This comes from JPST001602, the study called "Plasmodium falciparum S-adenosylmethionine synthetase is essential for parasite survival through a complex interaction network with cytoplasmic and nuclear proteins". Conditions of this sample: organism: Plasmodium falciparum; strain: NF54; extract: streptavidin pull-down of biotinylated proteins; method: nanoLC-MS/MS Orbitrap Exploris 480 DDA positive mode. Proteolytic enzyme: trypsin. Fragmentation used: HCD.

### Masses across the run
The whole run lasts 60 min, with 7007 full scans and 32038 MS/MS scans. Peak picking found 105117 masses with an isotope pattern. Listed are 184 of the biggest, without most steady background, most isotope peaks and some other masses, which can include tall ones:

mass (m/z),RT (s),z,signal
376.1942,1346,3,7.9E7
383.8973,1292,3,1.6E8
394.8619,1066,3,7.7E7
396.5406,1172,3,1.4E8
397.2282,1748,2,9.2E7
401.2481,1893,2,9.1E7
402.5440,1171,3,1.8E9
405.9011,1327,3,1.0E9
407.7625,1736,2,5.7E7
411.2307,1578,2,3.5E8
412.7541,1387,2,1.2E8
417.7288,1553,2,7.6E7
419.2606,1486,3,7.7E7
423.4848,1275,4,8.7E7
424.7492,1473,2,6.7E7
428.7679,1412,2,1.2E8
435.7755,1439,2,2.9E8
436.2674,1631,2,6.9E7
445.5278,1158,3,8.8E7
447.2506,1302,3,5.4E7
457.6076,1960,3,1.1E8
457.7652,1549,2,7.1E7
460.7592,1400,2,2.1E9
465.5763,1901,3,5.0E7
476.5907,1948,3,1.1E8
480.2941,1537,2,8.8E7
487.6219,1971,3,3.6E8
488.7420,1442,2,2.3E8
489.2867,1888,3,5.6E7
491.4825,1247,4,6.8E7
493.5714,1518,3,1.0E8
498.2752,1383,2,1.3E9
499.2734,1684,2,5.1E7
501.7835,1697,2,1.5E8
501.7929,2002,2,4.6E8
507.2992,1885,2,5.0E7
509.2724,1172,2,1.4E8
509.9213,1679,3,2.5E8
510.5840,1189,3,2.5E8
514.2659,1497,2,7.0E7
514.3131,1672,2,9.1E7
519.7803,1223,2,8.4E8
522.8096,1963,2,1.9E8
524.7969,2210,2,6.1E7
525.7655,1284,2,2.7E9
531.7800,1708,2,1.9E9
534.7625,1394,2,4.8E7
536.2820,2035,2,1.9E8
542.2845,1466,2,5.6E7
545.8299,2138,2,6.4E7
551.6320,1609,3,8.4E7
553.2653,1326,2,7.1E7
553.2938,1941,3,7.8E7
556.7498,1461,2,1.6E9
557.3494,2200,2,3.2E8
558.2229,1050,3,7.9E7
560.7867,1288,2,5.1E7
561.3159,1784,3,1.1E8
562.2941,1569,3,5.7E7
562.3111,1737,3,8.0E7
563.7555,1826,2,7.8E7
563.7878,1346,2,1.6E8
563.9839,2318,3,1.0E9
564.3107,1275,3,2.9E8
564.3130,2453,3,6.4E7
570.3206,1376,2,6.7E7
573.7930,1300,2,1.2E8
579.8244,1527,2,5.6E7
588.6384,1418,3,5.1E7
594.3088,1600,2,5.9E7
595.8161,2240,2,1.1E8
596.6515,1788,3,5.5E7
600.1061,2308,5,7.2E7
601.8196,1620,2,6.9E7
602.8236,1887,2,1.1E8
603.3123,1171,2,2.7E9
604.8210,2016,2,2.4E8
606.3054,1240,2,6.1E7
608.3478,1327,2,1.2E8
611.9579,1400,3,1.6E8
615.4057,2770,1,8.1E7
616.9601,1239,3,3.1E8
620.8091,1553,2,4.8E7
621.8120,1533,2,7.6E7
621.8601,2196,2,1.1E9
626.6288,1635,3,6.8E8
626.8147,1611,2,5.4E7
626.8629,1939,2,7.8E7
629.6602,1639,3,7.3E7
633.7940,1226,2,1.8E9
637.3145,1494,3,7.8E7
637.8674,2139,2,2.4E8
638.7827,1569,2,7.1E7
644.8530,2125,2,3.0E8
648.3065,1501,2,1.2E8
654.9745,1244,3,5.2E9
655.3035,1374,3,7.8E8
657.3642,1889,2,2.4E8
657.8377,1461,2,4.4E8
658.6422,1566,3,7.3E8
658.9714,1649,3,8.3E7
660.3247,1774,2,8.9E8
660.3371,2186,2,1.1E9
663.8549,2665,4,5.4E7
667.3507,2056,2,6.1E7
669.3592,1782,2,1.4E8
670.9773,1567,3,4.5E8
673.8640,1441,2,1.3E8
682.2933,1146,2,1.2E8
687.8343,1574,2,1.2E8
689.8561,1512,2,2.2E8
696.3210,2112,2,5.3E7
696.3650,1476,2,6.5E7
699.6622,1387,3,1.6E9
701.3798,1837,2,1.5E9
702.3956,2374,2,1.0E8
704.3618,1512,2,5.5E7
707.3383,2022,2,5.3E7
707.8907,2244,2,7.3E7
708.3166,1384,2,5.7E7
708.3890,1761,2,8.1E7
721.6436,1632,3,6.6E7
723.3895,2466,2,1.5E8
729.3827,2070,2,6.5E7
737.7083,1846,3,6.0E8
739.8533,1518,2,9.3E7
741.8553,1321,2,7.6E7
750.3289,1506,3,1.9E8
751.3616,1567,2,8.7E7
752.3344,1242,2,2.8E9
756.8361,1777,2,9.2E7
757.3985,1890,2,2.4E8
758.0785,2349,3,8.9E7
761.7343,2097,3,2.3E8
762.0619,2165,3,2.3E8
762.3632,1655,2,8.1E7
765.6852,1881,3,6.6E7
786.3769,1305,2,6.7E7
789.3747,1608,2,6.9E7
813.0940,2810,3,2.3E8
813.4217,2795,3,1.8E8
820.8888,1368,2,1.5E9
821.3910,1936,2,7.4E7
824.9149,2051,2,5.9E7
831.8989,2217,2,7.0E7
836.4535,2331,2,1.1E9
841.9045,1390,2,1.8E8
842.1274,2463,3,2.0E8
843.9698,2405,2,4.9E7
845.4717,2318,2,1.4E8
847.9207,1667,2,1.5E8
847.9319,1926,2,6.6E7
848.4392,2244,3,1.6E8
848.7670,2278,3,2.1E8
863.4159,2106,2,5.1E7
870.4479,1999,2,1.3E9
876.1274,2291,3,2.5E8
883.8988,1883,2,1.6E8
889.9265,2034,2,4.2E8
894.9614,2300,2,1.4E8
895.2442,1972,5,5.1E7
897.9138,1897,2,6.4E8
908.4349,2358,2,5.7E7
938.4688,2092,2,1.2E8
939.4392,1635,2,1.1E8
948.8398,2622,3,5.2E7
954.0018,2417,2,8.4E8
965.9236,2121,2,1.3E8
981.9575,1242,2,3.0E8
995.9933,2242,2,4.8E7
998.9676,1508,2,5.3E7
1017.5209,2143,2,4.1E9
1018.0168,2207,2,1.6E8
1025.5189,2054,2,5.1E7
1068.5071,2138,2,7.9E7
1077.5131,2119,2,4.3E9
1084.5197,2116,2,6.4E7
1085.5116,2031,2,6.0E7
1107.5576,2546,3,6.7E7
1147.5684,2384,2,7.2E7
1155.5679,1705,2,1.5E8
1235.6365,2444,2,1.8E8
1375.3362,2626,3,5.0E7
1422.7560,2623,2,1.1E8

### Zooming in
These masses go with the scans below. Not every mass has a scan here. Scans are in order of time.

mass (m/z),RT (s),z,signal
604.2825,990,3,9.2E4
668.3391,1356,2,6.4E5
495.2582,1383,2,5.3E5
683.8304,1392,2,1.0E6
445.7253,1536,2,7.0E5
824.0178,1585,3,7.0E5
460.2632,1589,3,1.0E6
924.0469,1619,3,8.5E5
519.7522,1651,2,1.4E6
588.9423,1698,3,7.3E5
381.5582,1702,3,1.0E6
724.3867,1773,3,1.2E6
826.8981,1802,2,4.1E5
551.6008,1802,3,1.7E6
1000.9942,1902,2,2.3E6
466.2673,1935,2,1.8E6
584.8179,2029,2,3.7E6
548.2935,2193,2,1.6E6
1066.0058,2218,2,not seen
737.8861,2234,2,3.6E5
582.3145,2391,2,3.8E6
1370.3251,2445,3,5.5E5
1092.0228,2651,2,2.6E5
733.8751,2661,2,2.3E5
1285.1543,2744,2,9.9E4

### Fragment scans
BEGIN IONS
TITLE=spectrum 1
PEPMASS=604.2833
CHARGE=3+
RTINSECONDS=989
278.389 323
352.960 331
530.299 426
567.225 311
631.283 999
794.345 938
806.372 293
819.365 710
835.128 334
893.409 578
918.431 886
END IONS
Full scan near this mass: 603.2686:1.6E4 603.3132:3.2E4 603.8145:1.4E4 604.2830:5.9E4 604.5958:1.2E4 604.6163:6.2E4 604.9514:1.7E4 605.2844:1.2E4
Proposed sequence: RGTDSNYVVDENTQGR
Confidence: fairly confident
Fragment matches: 631.283 (b6) | 794.345 (b7) | 918.431 (y8) | 819.365 (y7) | 893.409 (b8)

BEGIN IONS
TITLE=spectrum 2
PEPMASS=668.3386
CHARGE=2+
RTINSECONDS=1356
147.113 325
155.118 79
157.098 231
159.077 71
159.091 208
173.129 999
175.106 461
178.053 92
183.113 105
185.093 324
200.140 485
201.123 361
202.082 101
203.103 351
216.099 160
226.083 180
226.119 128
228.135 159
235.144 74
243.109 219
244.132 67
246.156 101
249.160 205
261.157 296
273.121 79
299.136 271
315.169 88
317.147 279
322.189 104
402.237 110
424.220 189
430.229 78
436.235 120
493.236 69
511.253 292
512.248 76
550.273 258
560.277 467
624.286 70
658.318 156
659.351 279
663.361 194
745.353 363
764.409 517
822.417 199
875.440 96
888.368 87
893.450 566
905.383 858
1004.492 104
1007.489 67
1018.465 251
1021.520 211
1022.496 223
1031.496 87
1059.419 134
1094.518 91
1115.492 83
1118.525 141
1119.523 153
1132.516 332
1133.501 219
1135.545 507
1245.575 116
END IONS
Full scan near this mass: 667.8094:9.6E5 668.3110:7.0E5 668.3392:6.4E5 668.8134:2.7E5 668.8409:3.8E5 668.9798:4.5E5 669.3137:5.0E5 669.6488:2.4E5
Proposed sequence: TVNQETLNNFR
Confidence: confident
Fragment matches: 173.129 (a2) | 893.450 (y7) | 764.409 (y6) | 1135.545 (y9) | 201.123 (b2) | 511.253 (y8(2+)) | 550.273 (y4) | 1021.520 (y8) | 663.361 (y5) | 1119.523 (y9-17 13C) | 1118.525 (y9-17) | 436.235 (y3) | 183.113 (b2-18) | 322.189 (y2) | 1004.492 (y8-17) | 875.440 (y7-18) | 315.169 (b3)
Apparently also in the isolation window: TTNIC[Carbamidomethyl]SFSYNK, charge 2, m/z 667.81; its peaks: 147.113 (y1) | 203.103 (b2) | 261.157 (y2) | 317.147 (b3) | 424.220 (y3) | 430.229 (b4) | 745.353 (y6) | 905.383 (y7) | 1018.465 (y8) | 1132.516 (y9)

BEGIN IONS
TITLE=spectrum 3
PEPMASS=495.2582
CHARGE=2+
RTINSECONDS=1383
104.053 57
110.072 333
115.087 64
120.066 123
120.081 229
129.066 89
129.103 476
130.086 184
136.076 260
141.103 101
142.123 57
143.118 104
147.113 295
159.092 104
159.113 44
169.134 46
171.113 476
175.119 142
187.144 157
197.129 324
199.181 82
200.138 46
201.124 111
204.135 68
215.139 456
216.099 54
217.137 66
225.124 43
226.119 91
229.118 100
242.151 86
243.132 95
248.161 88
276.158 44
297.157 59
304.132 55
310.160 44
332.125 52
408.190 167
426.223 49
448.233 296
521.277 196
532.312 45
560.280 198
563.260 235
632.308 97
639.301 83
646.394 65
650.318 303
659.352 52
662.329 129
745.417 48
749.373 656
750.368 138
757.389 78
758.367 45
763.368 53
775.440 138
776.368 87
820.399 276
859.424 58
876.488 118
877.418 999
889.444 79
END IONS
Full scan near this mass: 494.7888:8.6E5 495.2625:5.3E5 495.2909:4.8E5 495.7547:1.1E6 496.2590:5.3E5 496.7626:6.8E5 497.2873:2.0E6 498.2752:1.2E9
Proposed sequence: unidentified

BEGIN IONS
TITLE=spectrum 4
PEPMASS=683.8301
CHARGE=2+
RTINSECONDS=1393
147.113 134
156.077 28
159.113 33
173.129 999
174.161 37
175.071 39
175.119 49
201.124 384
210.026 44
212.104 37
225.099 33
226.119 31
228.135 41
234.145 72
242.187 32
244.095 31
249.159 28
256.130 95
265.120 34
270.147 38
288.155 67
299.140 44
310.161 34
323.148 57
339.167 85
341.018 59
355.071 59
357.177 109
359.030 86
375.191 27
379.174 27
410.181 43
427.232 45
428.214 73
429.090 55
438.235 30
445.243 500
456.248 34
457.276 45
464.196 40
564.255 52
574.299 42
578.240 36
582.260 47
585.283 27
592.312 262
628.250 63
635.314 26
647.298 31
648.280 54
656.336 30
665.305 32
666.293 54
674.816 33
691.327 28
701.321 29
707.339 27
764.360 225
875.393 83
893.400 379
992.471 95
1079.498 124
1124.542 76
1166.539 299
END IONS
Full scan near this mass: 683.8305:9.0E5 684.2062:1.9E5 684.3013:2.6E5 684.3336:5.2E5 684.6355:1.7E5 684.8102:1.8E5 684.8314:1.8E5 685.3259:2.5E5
Proposed sequence: SISSVEGDFPNSK
Confidence: confident
Fragment matches: 173.129 (a2) | 445.243 (y4) | 201.124 (b2) | 893.400 (y8) | 1166.539 (y11) | 592.312 (y5) | 764.360 (y7) | 147.113 (y1) | 1079.498 (y10) | 357.177 (b4-18) | 992.471 (y9) | 875.393 (y8-18) | 428.214 (y4-17) | 234.145 (y2) | 288.155 (b3) | 427.232 (y4-18) | 574.299 (y5-18) | 175.071 (int SS) | 270.147 (b3-18) | 212.104 (int PN) | 456.248 (b5-18) | 707.339 (y6) | 375.191 (b4)

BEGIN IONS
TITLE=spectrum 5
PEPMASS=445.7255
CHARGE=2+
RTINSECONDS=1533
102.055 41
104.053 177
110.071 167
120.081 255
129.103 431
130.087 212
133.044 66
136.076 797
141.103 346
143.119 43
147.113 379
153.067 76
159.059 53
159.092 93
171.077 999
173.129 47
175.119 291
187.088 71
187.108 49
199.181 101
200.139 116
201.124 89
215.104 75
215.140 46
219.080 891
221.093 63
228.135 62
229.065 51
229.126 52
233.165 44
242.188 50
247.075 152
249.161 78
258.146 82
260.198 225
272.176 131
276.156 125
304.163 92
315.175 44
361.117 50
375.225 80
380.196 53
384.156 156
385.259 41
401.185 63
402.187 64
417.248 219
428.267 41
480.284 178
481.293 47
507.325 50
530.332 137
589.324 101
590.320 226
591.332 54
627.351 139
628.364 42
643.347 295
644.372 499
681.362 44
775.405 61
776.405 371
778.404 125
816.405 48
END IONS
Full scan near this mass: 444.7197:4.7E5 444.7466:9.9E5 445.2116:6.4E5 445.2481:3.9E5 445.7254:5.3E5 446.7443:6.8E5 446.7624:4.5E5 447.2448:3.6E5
Proposed sequence: DMNILER
Confidence: confident
Fragment matches: 219.080 (a2) | 644.372 (y5) | 175.119 (y1) | 417.248 (y3) | 104.053 (immonium M) | 247.075 (b2) | 627.351 (y5-17) | 530.332 (y4) | 304.163 (y2) | 775.405 (y6) | 229.065 (b2-18) | 361.117 (b3) | 102.055 (immonium E)

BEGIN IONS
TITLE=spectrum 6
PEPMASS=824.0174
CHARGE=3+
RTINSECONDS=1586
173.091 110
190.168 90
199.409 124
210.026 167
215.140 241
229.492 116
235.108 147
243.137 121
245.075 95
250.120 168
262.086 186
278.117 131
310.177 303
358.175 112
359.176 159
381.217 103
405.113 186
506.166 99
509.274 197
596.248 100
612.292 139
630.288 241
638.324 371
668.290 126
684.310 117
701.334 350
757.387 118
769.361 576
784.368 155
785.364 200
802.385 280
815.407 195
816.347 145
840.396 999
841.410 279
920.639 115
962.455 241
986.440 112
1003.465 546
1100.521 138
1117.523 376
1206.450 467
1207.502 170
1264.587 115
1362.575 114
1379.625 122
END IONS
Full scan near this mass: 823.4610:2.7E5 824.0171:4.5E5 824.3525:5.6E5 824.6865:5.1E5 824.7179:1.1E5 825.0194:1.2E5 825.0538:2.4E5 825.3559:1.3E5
Proposed sequence: KNDGNTATC[Carbamidomethyl]EDFNYAMEQAYK
Confidence: confident
Fragment matches: 840.396 (y7) | 769.361 (y6) | 1003.465 (y8) | 1117.523 (y9) | 638.324 (y5) | 701.334 (b7) | 310.177 (y2) | 802.385 (b8) | 630.288 (b6) | 785.364 (b8-17) | 509.274 (y4) | 262.086 (int TC[Carbamidomethyl]) | 405.113 (int C[Carbamidomethyl]ED) | 250.120 (int NY-28) | 784.368 (b8-18) | 235.108 (int YA) | 278.117 (int NY) | 1379.625 (y11) | 684.310 (b7-17) | 1264.587 (y10) | 1362.575 (y11-17) | 358.175 (b3) | 986.440 (y8-17) | 381.217 (y3)

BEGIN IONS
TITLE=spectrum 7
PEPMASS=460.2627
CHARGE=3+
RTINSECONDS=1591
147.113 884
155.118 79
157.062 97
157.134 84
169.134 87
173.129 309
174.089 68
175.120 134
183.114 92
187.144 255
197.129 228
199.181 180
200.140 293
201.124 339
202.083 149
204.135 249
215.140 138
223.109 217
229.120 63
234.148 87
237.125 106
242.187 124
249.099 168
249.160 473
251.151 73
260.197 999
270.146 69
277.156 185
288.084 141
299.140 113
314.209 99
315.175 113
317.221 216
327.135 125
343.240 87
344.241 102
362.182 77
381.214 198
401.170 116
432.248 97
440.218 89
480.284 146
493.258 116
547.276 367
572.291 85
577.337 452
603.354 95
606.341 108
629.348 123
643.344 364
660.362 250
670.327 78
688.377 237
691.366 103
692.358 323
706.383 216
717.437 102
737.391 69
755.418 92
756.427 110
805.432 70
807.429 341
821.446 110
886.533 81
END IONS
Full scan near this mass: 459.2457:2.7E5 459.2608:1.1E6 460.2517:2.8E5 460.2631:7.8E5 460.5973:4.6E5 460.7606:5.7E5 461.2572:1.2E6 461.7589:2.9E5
Proposed sequence: NIQHIIIN[Deamidated]GDIK
Confidence: confident
Fragment matches: 260.197 (y2) | 147.113 (y1) | 547.276 (y5) | 200.140 (a2) | 660.362 (y6) | 288.084 (int N[Deamidated]GD) | 242.187 (y2-18) | 401.170 (int IN[Deamidated]GD) | 493.258 (b4) | 756.427 (y7-17) | 606.341 (b5) | 432.248 (y4) | 886.533 (y8)

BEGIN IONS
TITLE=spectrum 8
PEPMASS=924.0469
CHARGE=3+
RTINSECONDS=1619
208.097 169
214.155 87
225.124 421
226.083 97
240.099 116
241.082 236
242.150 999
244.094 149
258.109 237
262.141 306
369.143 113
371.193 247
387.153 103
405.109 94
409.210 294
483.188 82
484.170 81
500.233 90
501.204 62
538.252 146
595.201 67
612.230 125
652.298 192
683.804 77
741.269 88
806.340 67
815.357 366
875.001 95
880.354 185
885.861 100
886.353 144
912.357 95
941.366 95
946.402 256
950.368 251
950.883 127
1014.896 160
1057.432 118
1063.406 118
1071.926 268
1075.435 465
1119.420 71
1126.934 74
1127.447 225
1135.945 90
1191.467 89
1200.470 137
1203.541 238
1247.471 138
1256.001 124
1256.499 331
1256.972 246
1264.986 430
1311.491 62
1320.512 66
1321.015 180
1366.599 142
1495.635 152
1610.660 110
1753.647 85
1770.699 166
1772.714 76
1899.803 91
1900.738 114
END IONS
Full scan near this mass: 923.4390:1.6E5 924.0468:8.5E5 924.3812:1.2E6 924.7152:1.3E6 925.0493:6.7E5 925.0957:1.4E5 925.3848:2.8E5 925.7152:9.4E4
Proposed sequence: LQEEQNEEC[Carbamidomethyl]DEYKEMYNEFDK
Confidence: confident
Fragment matches: 242.150 (b2) | 1075.435 (y8) | 1264.986 (y19(2+)) | 225.124 (b2-17) | 815.357 (y6) | 1256.499 (y19-17(2+)) | 262.141 (y2) | 409.210 (y3) | 1071.926 (y16(2+)) | 946.402 (y7) | 950.368 (y14(2+)) | 371.193 (b3) | 1203.541 (y9) | 258.109 (int QE) | 1127.447 (y17-17(2+)) | 652.298 (y5) | 1321.015 (y20-17(2+) 13C) | 1770.699 (y13) | 1014.896 (y15(2+)) | 1495.635 (y11) | 244.094 (int NE) | 538.252 (y4) | 886.353 (y20(3+)) | 1366.599 (y10) | 1200.470 (y18(2+)) | 1256.001 (y19-18(2+)) | 1057.432 (y8-18) | 1063.406 (y16-17(2+)) | 240.099 (int QE-18) | 369.143 (int QEE-18) | 1610.660 (y12) | 387.153 (int QEE) | 885.861 (y13(2+)) | 226.083 (int NE-18) | 941.366 (y14-18(2+)) | 405.109 (int EC[Carbamidomethyl]D) | 1135.945 (y17(2+)) | 500.233 (b4) | 1191.467 (y18-18(2+)) | 214.155 (a2) | 1753.647 (y13-17) | 683.804 (y10(2+)) | 1126.934 (y17-18(2+)) | 1320.512 (y20-17(2+))

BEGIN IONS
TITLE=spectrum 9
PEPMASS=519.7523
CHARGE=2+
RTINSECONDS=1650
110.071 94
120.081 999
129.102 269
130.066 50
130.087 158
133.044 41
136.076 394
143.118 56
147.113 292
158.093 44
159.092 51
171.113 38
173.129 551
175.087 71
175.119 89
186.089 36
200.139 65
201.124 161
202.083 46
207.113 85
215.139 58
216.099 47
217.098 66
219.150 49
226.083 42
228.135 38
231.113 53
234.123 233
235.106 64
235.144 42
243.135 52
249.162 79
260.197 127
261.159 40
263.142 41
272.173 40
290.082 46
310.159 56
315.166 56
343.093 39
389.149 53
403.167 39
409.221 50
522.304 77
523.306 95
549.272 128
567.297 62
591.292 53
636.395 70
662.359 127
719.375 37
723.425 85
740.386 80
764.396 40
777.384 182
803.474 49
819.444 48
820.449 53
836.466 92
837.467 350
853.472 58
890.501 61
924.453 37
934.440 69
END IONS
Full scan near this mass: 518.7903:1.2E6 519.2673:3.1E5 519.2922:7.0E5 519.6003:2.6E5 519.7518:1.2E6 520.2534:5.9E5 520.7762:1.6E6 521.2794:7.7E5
Proposed sequence: NFDIC[Carbamidomethyl]EIK
Confidence: confident
Fragment matches: 120.081 (immonium F) | 147.113 (y1) | 129.102 (y1-18) | 234.123 (a2) | 777.384 (y6) | 130.087 (y1-17) | 549.272 (y4) | 260.197 (y2) | 662.359 (y5) | 389.149 (int DIC[Carbamidomethyl]) | 133.044 (immonium C(cam)) | 403.167 (int IC[Carbamidomethyl]E) | 924.453 (y7)
Apparently also in the isolation window: SINSLIYAR, charge 2, m/z 518.80; its peaks: 175.119 (y1) | 201.124 (b2) | 315.166 (b3) | 409.221 (y3) | 522.304 (y4) | 836.466 (y7)

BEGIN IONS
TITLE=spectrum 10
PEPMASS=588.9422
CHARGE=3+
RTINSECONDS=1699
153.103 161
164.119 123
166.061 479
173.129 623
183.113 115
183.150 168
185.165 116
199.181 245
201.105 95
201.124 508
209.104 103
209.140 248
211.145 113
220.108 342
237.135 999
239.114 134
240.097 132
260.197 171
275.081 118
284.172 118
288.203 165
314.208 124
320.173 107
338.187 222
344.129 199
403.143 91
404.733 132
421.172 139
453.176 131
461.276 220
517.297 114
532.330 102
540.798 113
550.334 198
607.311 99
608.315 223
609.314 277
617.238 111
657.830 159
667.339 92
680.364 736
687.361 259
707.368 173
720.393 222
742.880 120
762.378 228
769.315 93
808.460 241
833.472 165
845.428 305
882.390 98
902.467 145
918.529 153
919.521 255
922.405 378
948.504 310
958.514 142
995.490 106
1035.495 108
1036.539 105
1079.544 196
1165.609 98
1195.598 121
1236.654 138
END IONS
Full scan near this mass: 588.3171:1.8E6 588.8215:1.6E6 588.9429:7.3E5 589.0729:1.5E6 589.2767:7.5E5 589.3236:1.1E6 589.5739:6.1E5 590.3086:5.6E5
Proposed sequence: NC[Carbamidomethyl]QVDLLC[Carbamidomethyl]SYDLHK
Confidence: fairly confident
Fragment matches: 922.405 (y7) | 762.378 (y6) | 284.172 (y2) | 275.081 (b2) | 617.238 (b5) | 1035.495 (y8) | 403.143 (b3)
Apparently also in the isolation window: VHTVLISTQHAEDIKYEQLK, charge 4, m/z 588.82; its peaks: 237.135 (b2) | 260.197 (y2) | 517.297 (y4) | 550.334 (b5) | 680.364 (y5) | 808.460 (y6) | 1165.609 (y9) | 1236.654 (y10)

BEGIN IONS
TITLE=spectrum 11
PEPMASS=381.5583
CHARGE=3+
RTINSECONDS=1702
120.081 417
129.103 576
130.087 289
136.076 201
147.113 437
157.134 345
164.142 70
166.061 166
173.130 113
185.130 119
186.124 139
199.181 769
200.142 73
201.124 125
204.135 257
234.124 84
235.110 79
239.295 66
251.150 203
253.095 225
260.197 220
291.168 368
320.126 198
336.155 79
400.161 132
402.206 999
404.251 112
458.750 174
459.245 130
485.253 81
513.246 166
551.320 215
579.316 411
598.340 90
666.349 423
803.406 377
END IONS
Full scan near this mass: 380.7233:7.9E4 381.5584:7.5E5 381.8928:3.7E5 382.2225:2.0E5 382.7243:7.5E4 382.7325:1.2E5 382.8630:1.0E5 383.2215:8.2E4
Proposed sequence: IIIHDFISGK
Confidence: confident
Fragment matches: 402.206 (y7(2+)) | 199.181 (a2) | 129.103 (y1-18) | 147.113 (y1) | 666.349 (y6) | 120.081 (immonium F) | 803.406 (y7) | 291.168 (y3) | 130.087 (y1-17) | 204.135 (y2) | 253.095 (int HD) | 551.320 (y5) | 251.150 (int IH) | 458.750 (y8(2+)) | 513.246 (int IHDF) | 186.124 (y2-18) | 400.161 (int HDF) | 201.124 (int IS) | 173.130 (int IS-28) | 404.251 (y4)

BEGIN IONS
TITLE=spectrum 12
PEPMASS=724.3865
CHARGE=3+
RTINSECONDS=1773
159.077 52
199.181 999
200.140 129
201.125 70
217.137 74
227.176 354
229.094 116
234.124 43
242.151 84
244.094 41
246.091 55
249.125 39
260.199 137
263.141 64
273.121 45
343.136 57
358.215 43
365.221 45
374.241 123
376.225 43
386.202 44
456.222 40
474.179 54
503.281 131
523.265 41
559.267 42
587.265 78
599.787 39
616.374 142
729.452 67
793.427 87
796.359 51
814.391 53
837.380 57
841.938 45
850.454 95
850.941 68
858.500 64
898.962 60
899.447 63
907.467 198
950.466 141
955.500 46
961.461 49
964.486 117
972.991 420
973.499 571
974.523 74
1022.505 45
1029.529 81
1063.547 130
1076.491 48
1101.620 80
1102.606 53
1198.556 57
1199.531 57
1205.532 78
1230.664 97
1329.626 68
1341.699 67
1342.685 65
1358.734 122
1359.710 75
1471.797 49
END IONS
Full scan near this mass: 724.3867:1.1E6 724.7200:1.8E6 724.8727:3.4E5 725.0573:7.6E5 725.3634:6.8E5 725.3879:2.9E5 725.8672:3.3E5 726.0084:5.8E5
Proposed sequence: IIMNNNIQEKDEIIENLK
Confidence: confident
Fragment matches: 199.181 (a2) | 973.499 (y16(2+) 13C) | 972.991 (y16(2+)) | 227.176 (b2) | 907.467 (y15(2+)) | 616.374 (y5) | 260.199 (y2) | 503.281 (y4) | 374.241 (y3) | 1358.734 (y11) | 964.486 (y16-17(2+)) | 229.094 (int NN) | 1230.664 (y10) | 850.454 (y14(2+)) | 793.427 (y13(2+)) | 242.151 (int IQ) | 1029.529 (y17(2+)) | 1101.620 (y9) | 729.452 (y6) | 1341.699 (y11-17) | 858.500 (y7) | 899.447 (b15(2+)) | 898.962 (y15-17(2+)) | 343.136 (int NNN) | 246.091 (int MN) | 474.179 (int MNNN) | 1471.797 (y12) | 955.500 (y8-18) | 841.938 (y14-17(2+)) | 358.215 (b3) | 244.094 (int EN) | 456.222 (int NNNI)
Apparently also in the isolation window: SANILIDDQFNAK, charge 2, m/z 724.87; its peaks: 159.077 (b2) | 273.121 (b3) | 386.202 (b4) | 837.380 (y7) | 950.466 (y8) | 1063.547 (y9)

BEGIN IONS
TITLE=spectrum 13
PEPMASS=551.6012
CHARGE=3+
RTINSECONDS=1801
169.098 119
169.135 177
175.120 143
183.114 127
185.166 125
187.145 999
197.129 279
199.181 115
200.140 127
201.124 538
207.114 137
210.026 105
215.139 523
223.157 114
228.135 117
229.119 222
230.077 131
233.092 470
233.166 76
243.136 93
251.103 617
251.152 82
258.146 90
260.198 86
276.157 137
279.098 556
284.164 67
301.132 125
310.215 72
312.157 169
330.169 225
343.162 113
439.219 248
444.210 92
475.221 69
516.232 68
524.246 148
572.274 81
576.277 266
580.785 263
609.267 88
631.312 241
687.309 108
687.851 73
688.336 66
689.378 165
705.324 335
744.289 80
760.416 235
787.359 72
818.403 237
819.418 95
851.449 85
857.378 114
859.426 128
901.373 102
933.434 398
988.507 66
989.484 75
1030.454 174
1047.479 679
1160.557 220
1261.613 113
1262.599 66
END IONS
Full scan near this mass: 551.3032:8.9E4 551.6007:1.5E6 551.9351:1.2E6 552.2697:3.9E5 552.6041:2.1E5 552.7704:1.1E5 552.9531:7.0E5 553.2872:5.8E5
Proposed sequence: YDLTLNDIEHYEK
Confidence: confident
Fragment matches: 187.145 (int LT-28) | 1047.479 (y8) | 251.103 (a2) | 279.098 (b2) | 201.124 (int DL-28) | 215.139 (int LT) | 933.434 (y7) | 705.324 (y5) | 197.129 (int LT-18) | 576.277 (y4) | 580.785 (y9(2+)) | 439.219 (y3) | 631.312 (y10(2+)) | 818.403 (y6) | 330.169 (int DLT) | 229.119 (int DL) | 1160.557 (y9) | 1030.454 (y8-17) | 312.157 (int DLT-18) | 524.246 (y8(2+)) | 276.157 (y2) | 230.077 (int ND) | 200.140 (int LN-28) | 301.132 (int HY) | 228.135 (int LN) | 1261.613 (y10) | 343.162 (int LND) | 687.309 (y5-18) | 243.136 (int IE) | 444.210 (int TLND) | 258.146 (y2-18) | 572.274 (y9-17(2+)) | 687.851 (y11(2+)) | 475.221 (b4-18)

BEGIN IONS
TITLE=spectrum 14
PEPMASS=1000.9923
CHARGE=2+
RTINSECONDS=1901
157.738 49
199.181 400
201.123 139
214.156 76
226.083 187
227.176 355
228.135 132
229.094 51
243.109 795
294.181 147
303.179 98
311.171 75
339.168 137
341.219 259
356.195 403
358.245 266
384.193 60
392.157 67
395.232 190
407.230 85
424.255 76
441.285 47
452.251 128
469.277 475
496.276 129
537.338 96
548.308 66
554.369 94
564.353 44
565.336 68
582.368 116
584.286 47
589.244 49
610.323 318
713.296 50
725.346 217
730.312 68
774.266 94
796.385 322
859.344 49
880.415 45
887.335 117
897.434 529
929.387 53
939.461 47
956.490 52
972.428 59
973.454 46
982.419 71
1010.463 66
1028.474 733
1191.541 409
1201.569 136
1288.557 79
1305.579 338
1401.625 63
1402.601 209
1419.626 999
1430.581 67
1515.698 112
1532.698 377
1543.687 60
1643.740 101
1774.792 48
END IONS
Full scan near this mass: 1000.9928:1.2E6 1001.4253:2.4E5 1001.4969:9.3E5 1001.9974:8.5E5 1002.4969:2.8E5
Proposed sequence: LLNQINNYMTADNTTFK
Confidence: confident
Fragment matches: 1419.626 (y12) | 243.109 (int NQ) | 1028.474 (y9) | 897.434 (y8) | 469.277 (b4) | 1191.541 (y10) | 356.195 (int LNQ) | 199.181 (a2) | 1532.698 (y13) | 227.176 (b2) | 1305.579 (y11) | 796.385 (y7) | 610.323 (y5) | 341.219 (b3) | 725.346 (y6) | 1402.601 (y12-17) | 395.232 (y3) | 294.181 (y2) | 228.135 (int LN) | 496.276 (y4) | 452.251 (b4-17) | 582.368 (b5) | 1515.698 (y13-17) | 1643.740 (y14-17) | 554.369 (a5) | 1288.557 (y11-17) | 565.336 (b5-17) | 392.157 (int NNY) | 1010.463 (y9-18) | 1401.625 (y12-18) | 956.490 (b8-17) | 229.094 (int NN) | 1774.792 (y15) | 441.285 (a4) | 880.415 (y8-17) | 564.353 (b5-18)

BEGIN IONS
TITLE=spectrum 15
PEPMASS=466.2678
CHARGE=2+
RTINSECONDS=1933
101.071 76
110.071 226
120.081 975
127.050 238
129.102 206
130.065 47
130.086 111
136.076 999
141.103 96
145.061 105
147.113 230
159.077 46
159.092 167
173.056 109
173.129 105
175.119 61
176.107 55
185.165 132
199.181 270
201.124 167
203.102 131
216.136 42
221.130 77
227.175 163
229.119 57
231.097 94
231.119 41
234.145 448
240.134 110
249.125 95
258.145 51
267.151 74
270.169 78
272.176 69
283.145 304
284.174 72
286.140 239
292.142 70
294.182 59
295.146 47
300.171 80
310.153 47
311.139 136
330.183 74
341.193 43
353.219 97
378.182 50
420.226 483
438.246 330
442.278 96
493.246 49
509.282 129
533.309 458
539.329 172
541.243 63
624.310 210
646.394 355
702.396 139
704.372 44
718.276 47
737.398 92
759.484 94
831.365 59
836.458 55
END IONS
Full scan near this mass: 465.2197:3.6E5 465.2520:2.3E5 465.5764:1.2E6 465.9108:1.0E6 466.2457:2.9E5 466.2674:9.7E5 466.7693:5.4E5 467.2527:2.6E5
Proposed sequence: GDLLIWSK
Confidence: confident
Fragment matches: 420.226 (y3) | 533.309 (y4) | 234.145 (y2) | 646.394 (y5) | 286.140 (b3) | 147.113 (y1) | 129.102 (y1-18) | 159.092 (immonium W) | 130.086 (y1-17) | 173.056 (b2) | 145.061 (a2) | 759.484 (y6) | 258.145 (a3) | 216.136 (y2-18)
Apparently also in the isolation window: YFFTVIDAPGHK, charge 3, m/z 465.58; its peaks: 284.174 (y2) | 311.139 (b2) | 341.193 (y3) | 438.246 (y4) | 509.282 (y5) | 624.310 (y6) | 737.398 (y7)

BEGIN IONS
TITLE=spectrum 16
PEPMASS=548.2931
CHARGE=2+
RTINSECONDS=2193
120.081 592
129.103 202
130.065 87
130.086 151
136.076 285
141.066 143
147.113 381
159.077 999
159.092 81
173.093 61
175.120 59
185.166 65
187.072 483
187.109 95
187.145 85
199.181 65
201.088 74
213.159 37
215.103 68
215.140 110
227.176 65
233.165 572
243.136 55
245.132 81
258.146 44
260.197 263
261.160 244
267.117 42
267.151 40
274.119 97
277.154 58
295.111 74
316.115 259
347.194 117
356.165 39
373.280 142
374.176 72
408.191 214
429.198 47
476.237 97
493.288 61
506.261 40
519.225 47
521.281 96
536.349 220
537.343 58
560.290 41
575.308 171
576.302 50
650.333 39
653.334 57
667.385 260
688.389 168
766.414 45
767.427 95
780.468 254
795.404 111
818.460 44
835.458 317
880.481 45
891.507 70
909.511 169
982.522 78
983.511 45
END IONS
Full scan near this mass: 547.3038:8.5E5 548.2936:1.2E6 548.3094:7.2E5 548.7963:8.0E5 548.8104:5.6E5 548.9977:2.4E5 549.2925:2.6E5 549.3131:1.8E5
Proposed sequence: DAELMYLLK
Confidence: confident
Fragment matches: 159.077 (a2) | 187.072 (b2) | 147.113 (y1) | 136.076 (immonium Y) | 260.197 (y2) | 667.385 (y5) | 316.115 (b3) | 780.468 (y6) | 536.349 (y4) | 129.103 (y1-18) | 909.511 (y7) | 130.086 (y1-17) | 373.280 (y3) | 215.140 (int EL-28) | 521.281 (int LMYL) | 245.132 (int LM) | 295.111 (int MY) | 201.088 (int AE) | 374.176 (int ELM) | 891.507 (y7-18) | 199.181 (int LL-28) | 227.176 (int LL) | 173.093 (int AE-28) | 277.154 (int YL) | 243.136 (int EL) | 429.198 (b4) | 267.117 (int MY-28) | 356.165 (int ELM-18)
Apparently also in the isolation window: LFFLVEAEK, charge 2, m/z 548.31; its peaks: 261.160 (b2) | 347.194 (y3) | 476.237 (y4) | 575.308 (y5) | 688.389 (y6) | 835.458 (y7) | 982.522 (y8)

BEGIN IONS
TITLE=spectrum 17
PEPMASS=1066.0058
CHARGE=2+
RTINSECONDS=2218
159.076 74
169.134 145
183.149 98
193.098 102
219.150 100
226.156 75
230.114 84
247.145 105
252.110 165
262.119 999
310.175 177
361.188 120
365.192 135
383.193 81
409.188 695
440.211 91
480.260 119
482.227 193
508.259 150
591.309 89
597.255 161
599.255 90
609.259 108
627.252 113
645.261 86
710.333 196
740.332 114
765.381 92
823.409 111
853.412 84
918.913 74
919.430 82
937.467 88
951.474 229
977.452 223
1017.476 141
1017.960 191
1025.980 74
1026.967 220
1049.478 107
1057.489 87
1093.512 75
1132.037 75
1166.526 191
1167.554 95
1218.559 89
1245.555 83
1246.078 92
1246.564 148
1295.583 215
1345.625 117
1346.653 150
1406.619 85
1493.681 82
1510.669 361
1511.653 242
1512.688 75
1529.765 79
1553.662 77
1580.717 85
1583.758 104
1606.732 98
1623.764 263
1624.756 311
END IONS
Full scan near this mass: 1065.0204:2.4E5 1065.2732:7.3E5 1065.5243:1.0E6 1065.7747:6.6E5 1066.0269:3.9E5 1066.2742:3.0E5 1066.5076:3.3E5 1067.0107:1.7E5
Proposed sequence: FNFVLSQENDNLLDGDYK
Confidence: confident
Fragment matches: 262.119 (b2) | 409.188 (b3) | 1510.669 (y13) | 1624.756 (y14 13C) | 1623.764 (y14) | 1295.583 (y11) | 710.333 (y6) | 482.227 (y4) | 1166.526 (y10) | 310.175 (y2) | 597.255 (y5) | 508.259 (b4) | 361.188 (int NFV) | 480.260 (a4) | 823.409 (y7) | 247.145 (int FV) | 219.150 (int FV-28) | 1606.732 (y14-17) | 937.467 (y8) | 1057.489 (precursor-17(2+)) | 1406.619 (y12-17) | 853.412 (y15-17(2+))

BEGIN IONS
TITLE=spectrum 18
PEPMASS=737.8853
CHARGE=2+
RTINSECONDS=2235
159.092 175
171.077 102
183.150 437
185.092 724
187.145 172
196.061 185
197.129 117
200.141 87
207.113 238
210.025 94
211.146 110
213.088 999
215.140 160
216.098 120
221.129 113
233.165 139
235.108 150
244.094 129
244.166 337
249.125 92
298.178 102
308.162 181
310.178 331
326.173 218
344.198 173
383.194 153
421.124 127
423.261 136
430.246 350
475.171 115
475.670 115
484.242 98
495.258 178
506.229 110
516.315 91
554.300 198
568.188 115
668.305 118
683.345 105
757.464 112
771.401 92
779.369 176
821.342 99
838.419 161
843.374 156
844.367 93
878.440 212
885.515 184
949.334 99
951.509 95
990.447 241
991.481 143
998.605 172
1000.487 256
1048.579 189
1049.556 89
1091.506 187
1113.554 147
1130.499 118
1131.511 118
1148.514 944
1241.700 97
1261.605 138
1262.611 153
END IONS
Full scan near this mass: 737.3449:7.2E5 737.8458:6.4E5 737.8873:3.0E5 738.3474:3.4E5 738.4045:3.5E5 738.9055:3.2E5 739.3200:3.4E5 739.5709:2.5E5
Proposed sequence: LTFINDYIFNSK
Confidence: fairly confident
Fragment matches: 1000.487 (y8) | 495.258 (y4) | 344.198 (b3-18) | 187.145 (a2) | 215.140 (b2) | 1113.554 (y9) | 197.129 (b2-18) | 771.401 (y6)
Apparently also in the isolation window: DPIGTFC[Carbamidomethyl]EMLYK, charge 2, m/z 737.34; its peaks: 213.088 (b2) | 310.178 (y2) | 326.173 (b3) | 383.194 (b4) | 423.261 (y3) | 484.242 (b5) | 554.300 (y4) | 683.345 (y5) | 843.374 (y6) | 990.447 (y7) | 1148.514 (y9) | 1261.605 (y10)

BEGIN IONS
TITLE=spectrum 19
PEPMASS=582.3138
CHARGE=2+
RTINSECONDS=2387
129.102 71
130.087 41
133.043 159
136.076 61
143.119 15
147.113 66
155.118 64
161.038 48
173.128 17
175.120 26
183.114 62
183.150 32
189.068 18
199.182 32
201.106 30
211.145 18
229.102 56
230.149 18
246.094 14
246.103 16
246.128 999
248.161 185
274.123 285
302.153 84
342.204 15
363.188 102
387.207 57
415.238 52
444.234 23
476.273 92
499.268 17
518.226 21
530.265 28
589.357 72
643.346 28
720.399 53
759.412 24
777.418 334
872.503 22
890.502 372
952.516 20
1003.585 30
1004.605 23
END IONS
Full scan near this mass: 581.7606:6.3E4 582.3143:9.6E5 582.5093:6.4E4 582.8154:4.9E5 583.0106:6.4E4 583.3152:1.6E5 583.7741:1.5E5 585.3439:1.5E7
Proposed sequence: C[Carbamidomethyl]LLGMLLDTK
Confidence: confident
Fragment matches: 246.128 (a2) | 890.502 (y8) | 777.418 (y7) | 274.123 (b2) | 248.161 (y2) | 133.043 (a1) | 363.188 (y3) | 476.273 (y4) | 302.153 (int LGM) | 589.357 (y5) | 129.102 (y1-18) | 147.113 (y1) | 387.207 (b3) | 720.399 (y6) | 415.238 (int LLGM) | 130.087 (y1-17) | 1003.585 (y9) | 759.412 (y7-18) | 444.234 (b4) | 872.503 (y8-18) | 189.068 (int GM) | 230.149 (y2-18) | 342.204 (int LLD)

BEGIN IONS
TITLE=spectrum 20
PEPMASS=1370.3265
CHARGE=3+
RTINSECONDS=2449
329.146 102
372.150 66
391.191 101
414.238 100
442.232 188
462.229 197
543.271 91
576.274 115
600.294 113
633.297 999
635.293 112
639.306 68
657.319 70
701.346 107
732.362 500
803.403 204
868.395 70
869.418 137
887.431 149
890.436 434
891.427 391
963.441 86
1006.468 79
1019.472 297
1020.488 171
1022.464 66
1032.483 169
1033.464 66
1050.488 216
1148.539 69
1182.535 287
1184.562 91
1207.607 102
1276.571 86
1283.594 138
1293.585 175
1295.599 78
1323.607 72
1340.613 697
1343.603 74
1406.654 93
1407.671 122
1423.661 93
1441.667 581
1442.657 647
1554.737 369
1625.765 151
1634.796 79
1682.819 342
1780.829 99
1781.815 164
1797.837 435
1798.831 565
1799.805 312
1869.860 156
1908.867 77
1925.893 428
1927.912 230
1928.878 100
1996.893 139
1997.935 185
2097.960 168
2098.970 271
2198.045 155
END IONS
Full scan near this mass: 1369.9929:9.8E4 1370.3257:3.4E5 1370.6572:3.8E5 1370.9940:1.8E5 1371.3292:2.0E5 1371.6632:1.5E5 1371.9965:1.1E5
Proposed sequence: unidentified

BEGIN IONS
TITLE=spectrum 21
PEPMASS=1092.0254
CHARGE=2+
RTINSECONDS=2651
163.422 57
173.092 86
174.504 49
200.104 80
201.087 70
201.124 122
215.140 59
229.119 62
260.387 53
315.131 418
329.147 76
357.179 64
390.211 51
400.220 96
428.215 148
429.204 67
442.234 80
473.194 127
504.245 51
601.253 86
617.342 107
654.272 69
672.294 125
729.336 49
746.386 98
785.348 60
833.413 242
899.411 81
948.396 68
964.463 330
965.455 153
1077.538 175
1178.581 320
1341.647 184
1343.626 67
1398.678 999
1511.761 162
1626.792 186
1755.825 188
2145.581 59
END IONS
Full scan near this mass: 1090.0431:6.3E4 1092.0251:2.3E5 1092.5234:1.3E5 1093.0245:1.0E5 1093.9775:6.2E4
Proposed sequence: AQDIEDIGYTIMSELNSQR
Confidence: confident
Fragment matches: 1398.678 (y12) | 315.131 (b3) | 964.463 (y8) | 1178.581 (y10) | 833.413 (y7) | 1755.825 (y15) | 1626.792 (y14) | 1341.647 (y11) | 1077.538 (y9) | 1511.761 (y13) | 428.215 (b4) | 672.294 (b6) | 201.124 (int DI-28) | 617.342 (y5) | 746.386 (y6) | 400.220 (a4) | 200.104 (b2) | 654.272 (b6-18) | 357.179 (int QDI) | 229.119 (int DI) | 215.140 (int TI) | 390.211 (y3) | 504.245 (y4)

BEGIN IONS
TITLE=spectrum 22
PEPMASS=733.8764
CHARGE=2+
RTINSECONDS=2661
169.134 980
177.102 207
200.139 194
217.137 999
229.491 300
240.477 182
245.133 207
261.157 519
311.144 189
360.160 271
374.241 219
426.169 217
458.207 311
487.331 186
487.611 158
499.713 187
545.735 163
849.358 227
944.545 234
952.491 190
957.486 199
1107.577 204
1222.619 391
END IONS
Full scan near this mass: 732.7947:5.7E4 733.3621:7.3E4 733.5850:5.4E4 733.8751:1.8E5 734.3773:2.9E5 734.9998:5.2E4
Proposed sequence: IMDYFFYLINK
Confidence: confident
Fragment matches: 217.137 (a2) | 261.157 (y2) | 1222.619 (y9) | 458.207 (int YFF) | 360.160 (b3) | 374.241 (y3) | 426.169 (int DYF) | 245.133 (b2)

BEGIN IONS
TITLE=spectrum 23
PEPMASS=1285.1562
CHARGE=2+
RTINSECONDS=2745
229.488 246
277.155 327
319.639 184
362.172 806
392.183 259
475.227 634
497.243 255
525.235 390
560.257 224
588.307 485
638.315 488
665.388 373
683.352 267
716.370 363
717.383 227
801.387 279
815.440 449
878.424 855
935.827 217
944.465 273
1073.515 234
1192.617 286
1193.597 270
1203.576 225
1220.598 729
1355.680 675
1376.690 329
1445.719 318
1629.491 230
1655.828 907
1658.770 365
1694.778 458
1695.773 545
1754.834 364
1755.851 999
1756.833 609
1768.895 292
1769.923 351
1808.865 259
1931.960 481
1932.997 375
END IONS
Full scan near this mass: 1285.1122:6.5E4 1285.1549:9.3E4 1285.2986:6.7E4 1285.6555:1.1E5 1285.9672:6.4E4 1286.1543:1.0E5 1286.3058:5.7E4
Proposed sequence: VFDYIYISNVYNANDIYELIK
Confidence: fairly confident
Fragment matches: 1655.828 (y14) | 362.172 (b3) | 1355.680 (y11) | 638.315 (b5) | 588.307 (y10-17(2+)) | 1931.960 (y16) | 525.235 (b4) | 665.388 (y5) | 1658.770 (b14-18) | 1768.895 (y15) | 1192.617 (y10) | 801.387 (b6) | 392.183 (int DYI) | 497.243 (a4)

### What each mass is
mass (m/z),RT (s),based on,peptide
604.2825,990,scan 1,RGTDSNYVVDENTQGR
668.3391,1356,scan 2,TVNQETLNNFR
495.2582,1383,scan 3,unknown
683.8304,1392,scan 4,SISSVEGDFPNSK
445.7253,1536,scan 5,DMNILER
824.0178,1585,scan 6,KNDGNTATC[Carbamidomethyl]EDFNYAMEQAYK
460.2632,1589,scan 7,NIQHIIIN[Deamidated]GDIK
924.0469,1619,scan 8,LQEEQNEEC[Carbamidomethyl]DEYKEMYNEFDK
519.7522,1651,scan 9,NFDIC[Carbamidomethyl]EIK
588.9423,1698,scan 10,NC[Carbamidomethyl]QVDLLC[Carbamidomethyl]SYDLHK
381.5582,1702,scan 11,IIIHDFISGK
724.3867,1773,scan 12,IIMNNNIQEKDEIIENLK
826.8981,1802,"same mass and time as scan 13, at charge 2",YDLTLNDIEHYEK
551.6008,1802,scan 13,YDLTLNDIEHYEK
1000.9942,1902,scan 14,LLNQINNYMTADNTTFK
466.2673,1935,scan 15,GDLLIWSK
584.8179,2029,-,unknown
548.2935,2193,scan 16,DAELMYLLK
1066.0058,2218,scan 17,FNFVLSQENDNLLDGDYK
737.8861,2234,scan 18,LTFINDYIFNSK
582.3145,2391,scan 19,C[Carbamidomethyl]LLGMLLDTK
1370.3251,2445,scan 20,unknown
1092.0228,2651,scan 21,AQDIEDIGYTIMSELNSQR
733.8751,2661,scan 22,IMDYFFYLINK
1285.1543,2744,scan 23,VFDYIYISNVYNANDIYELIK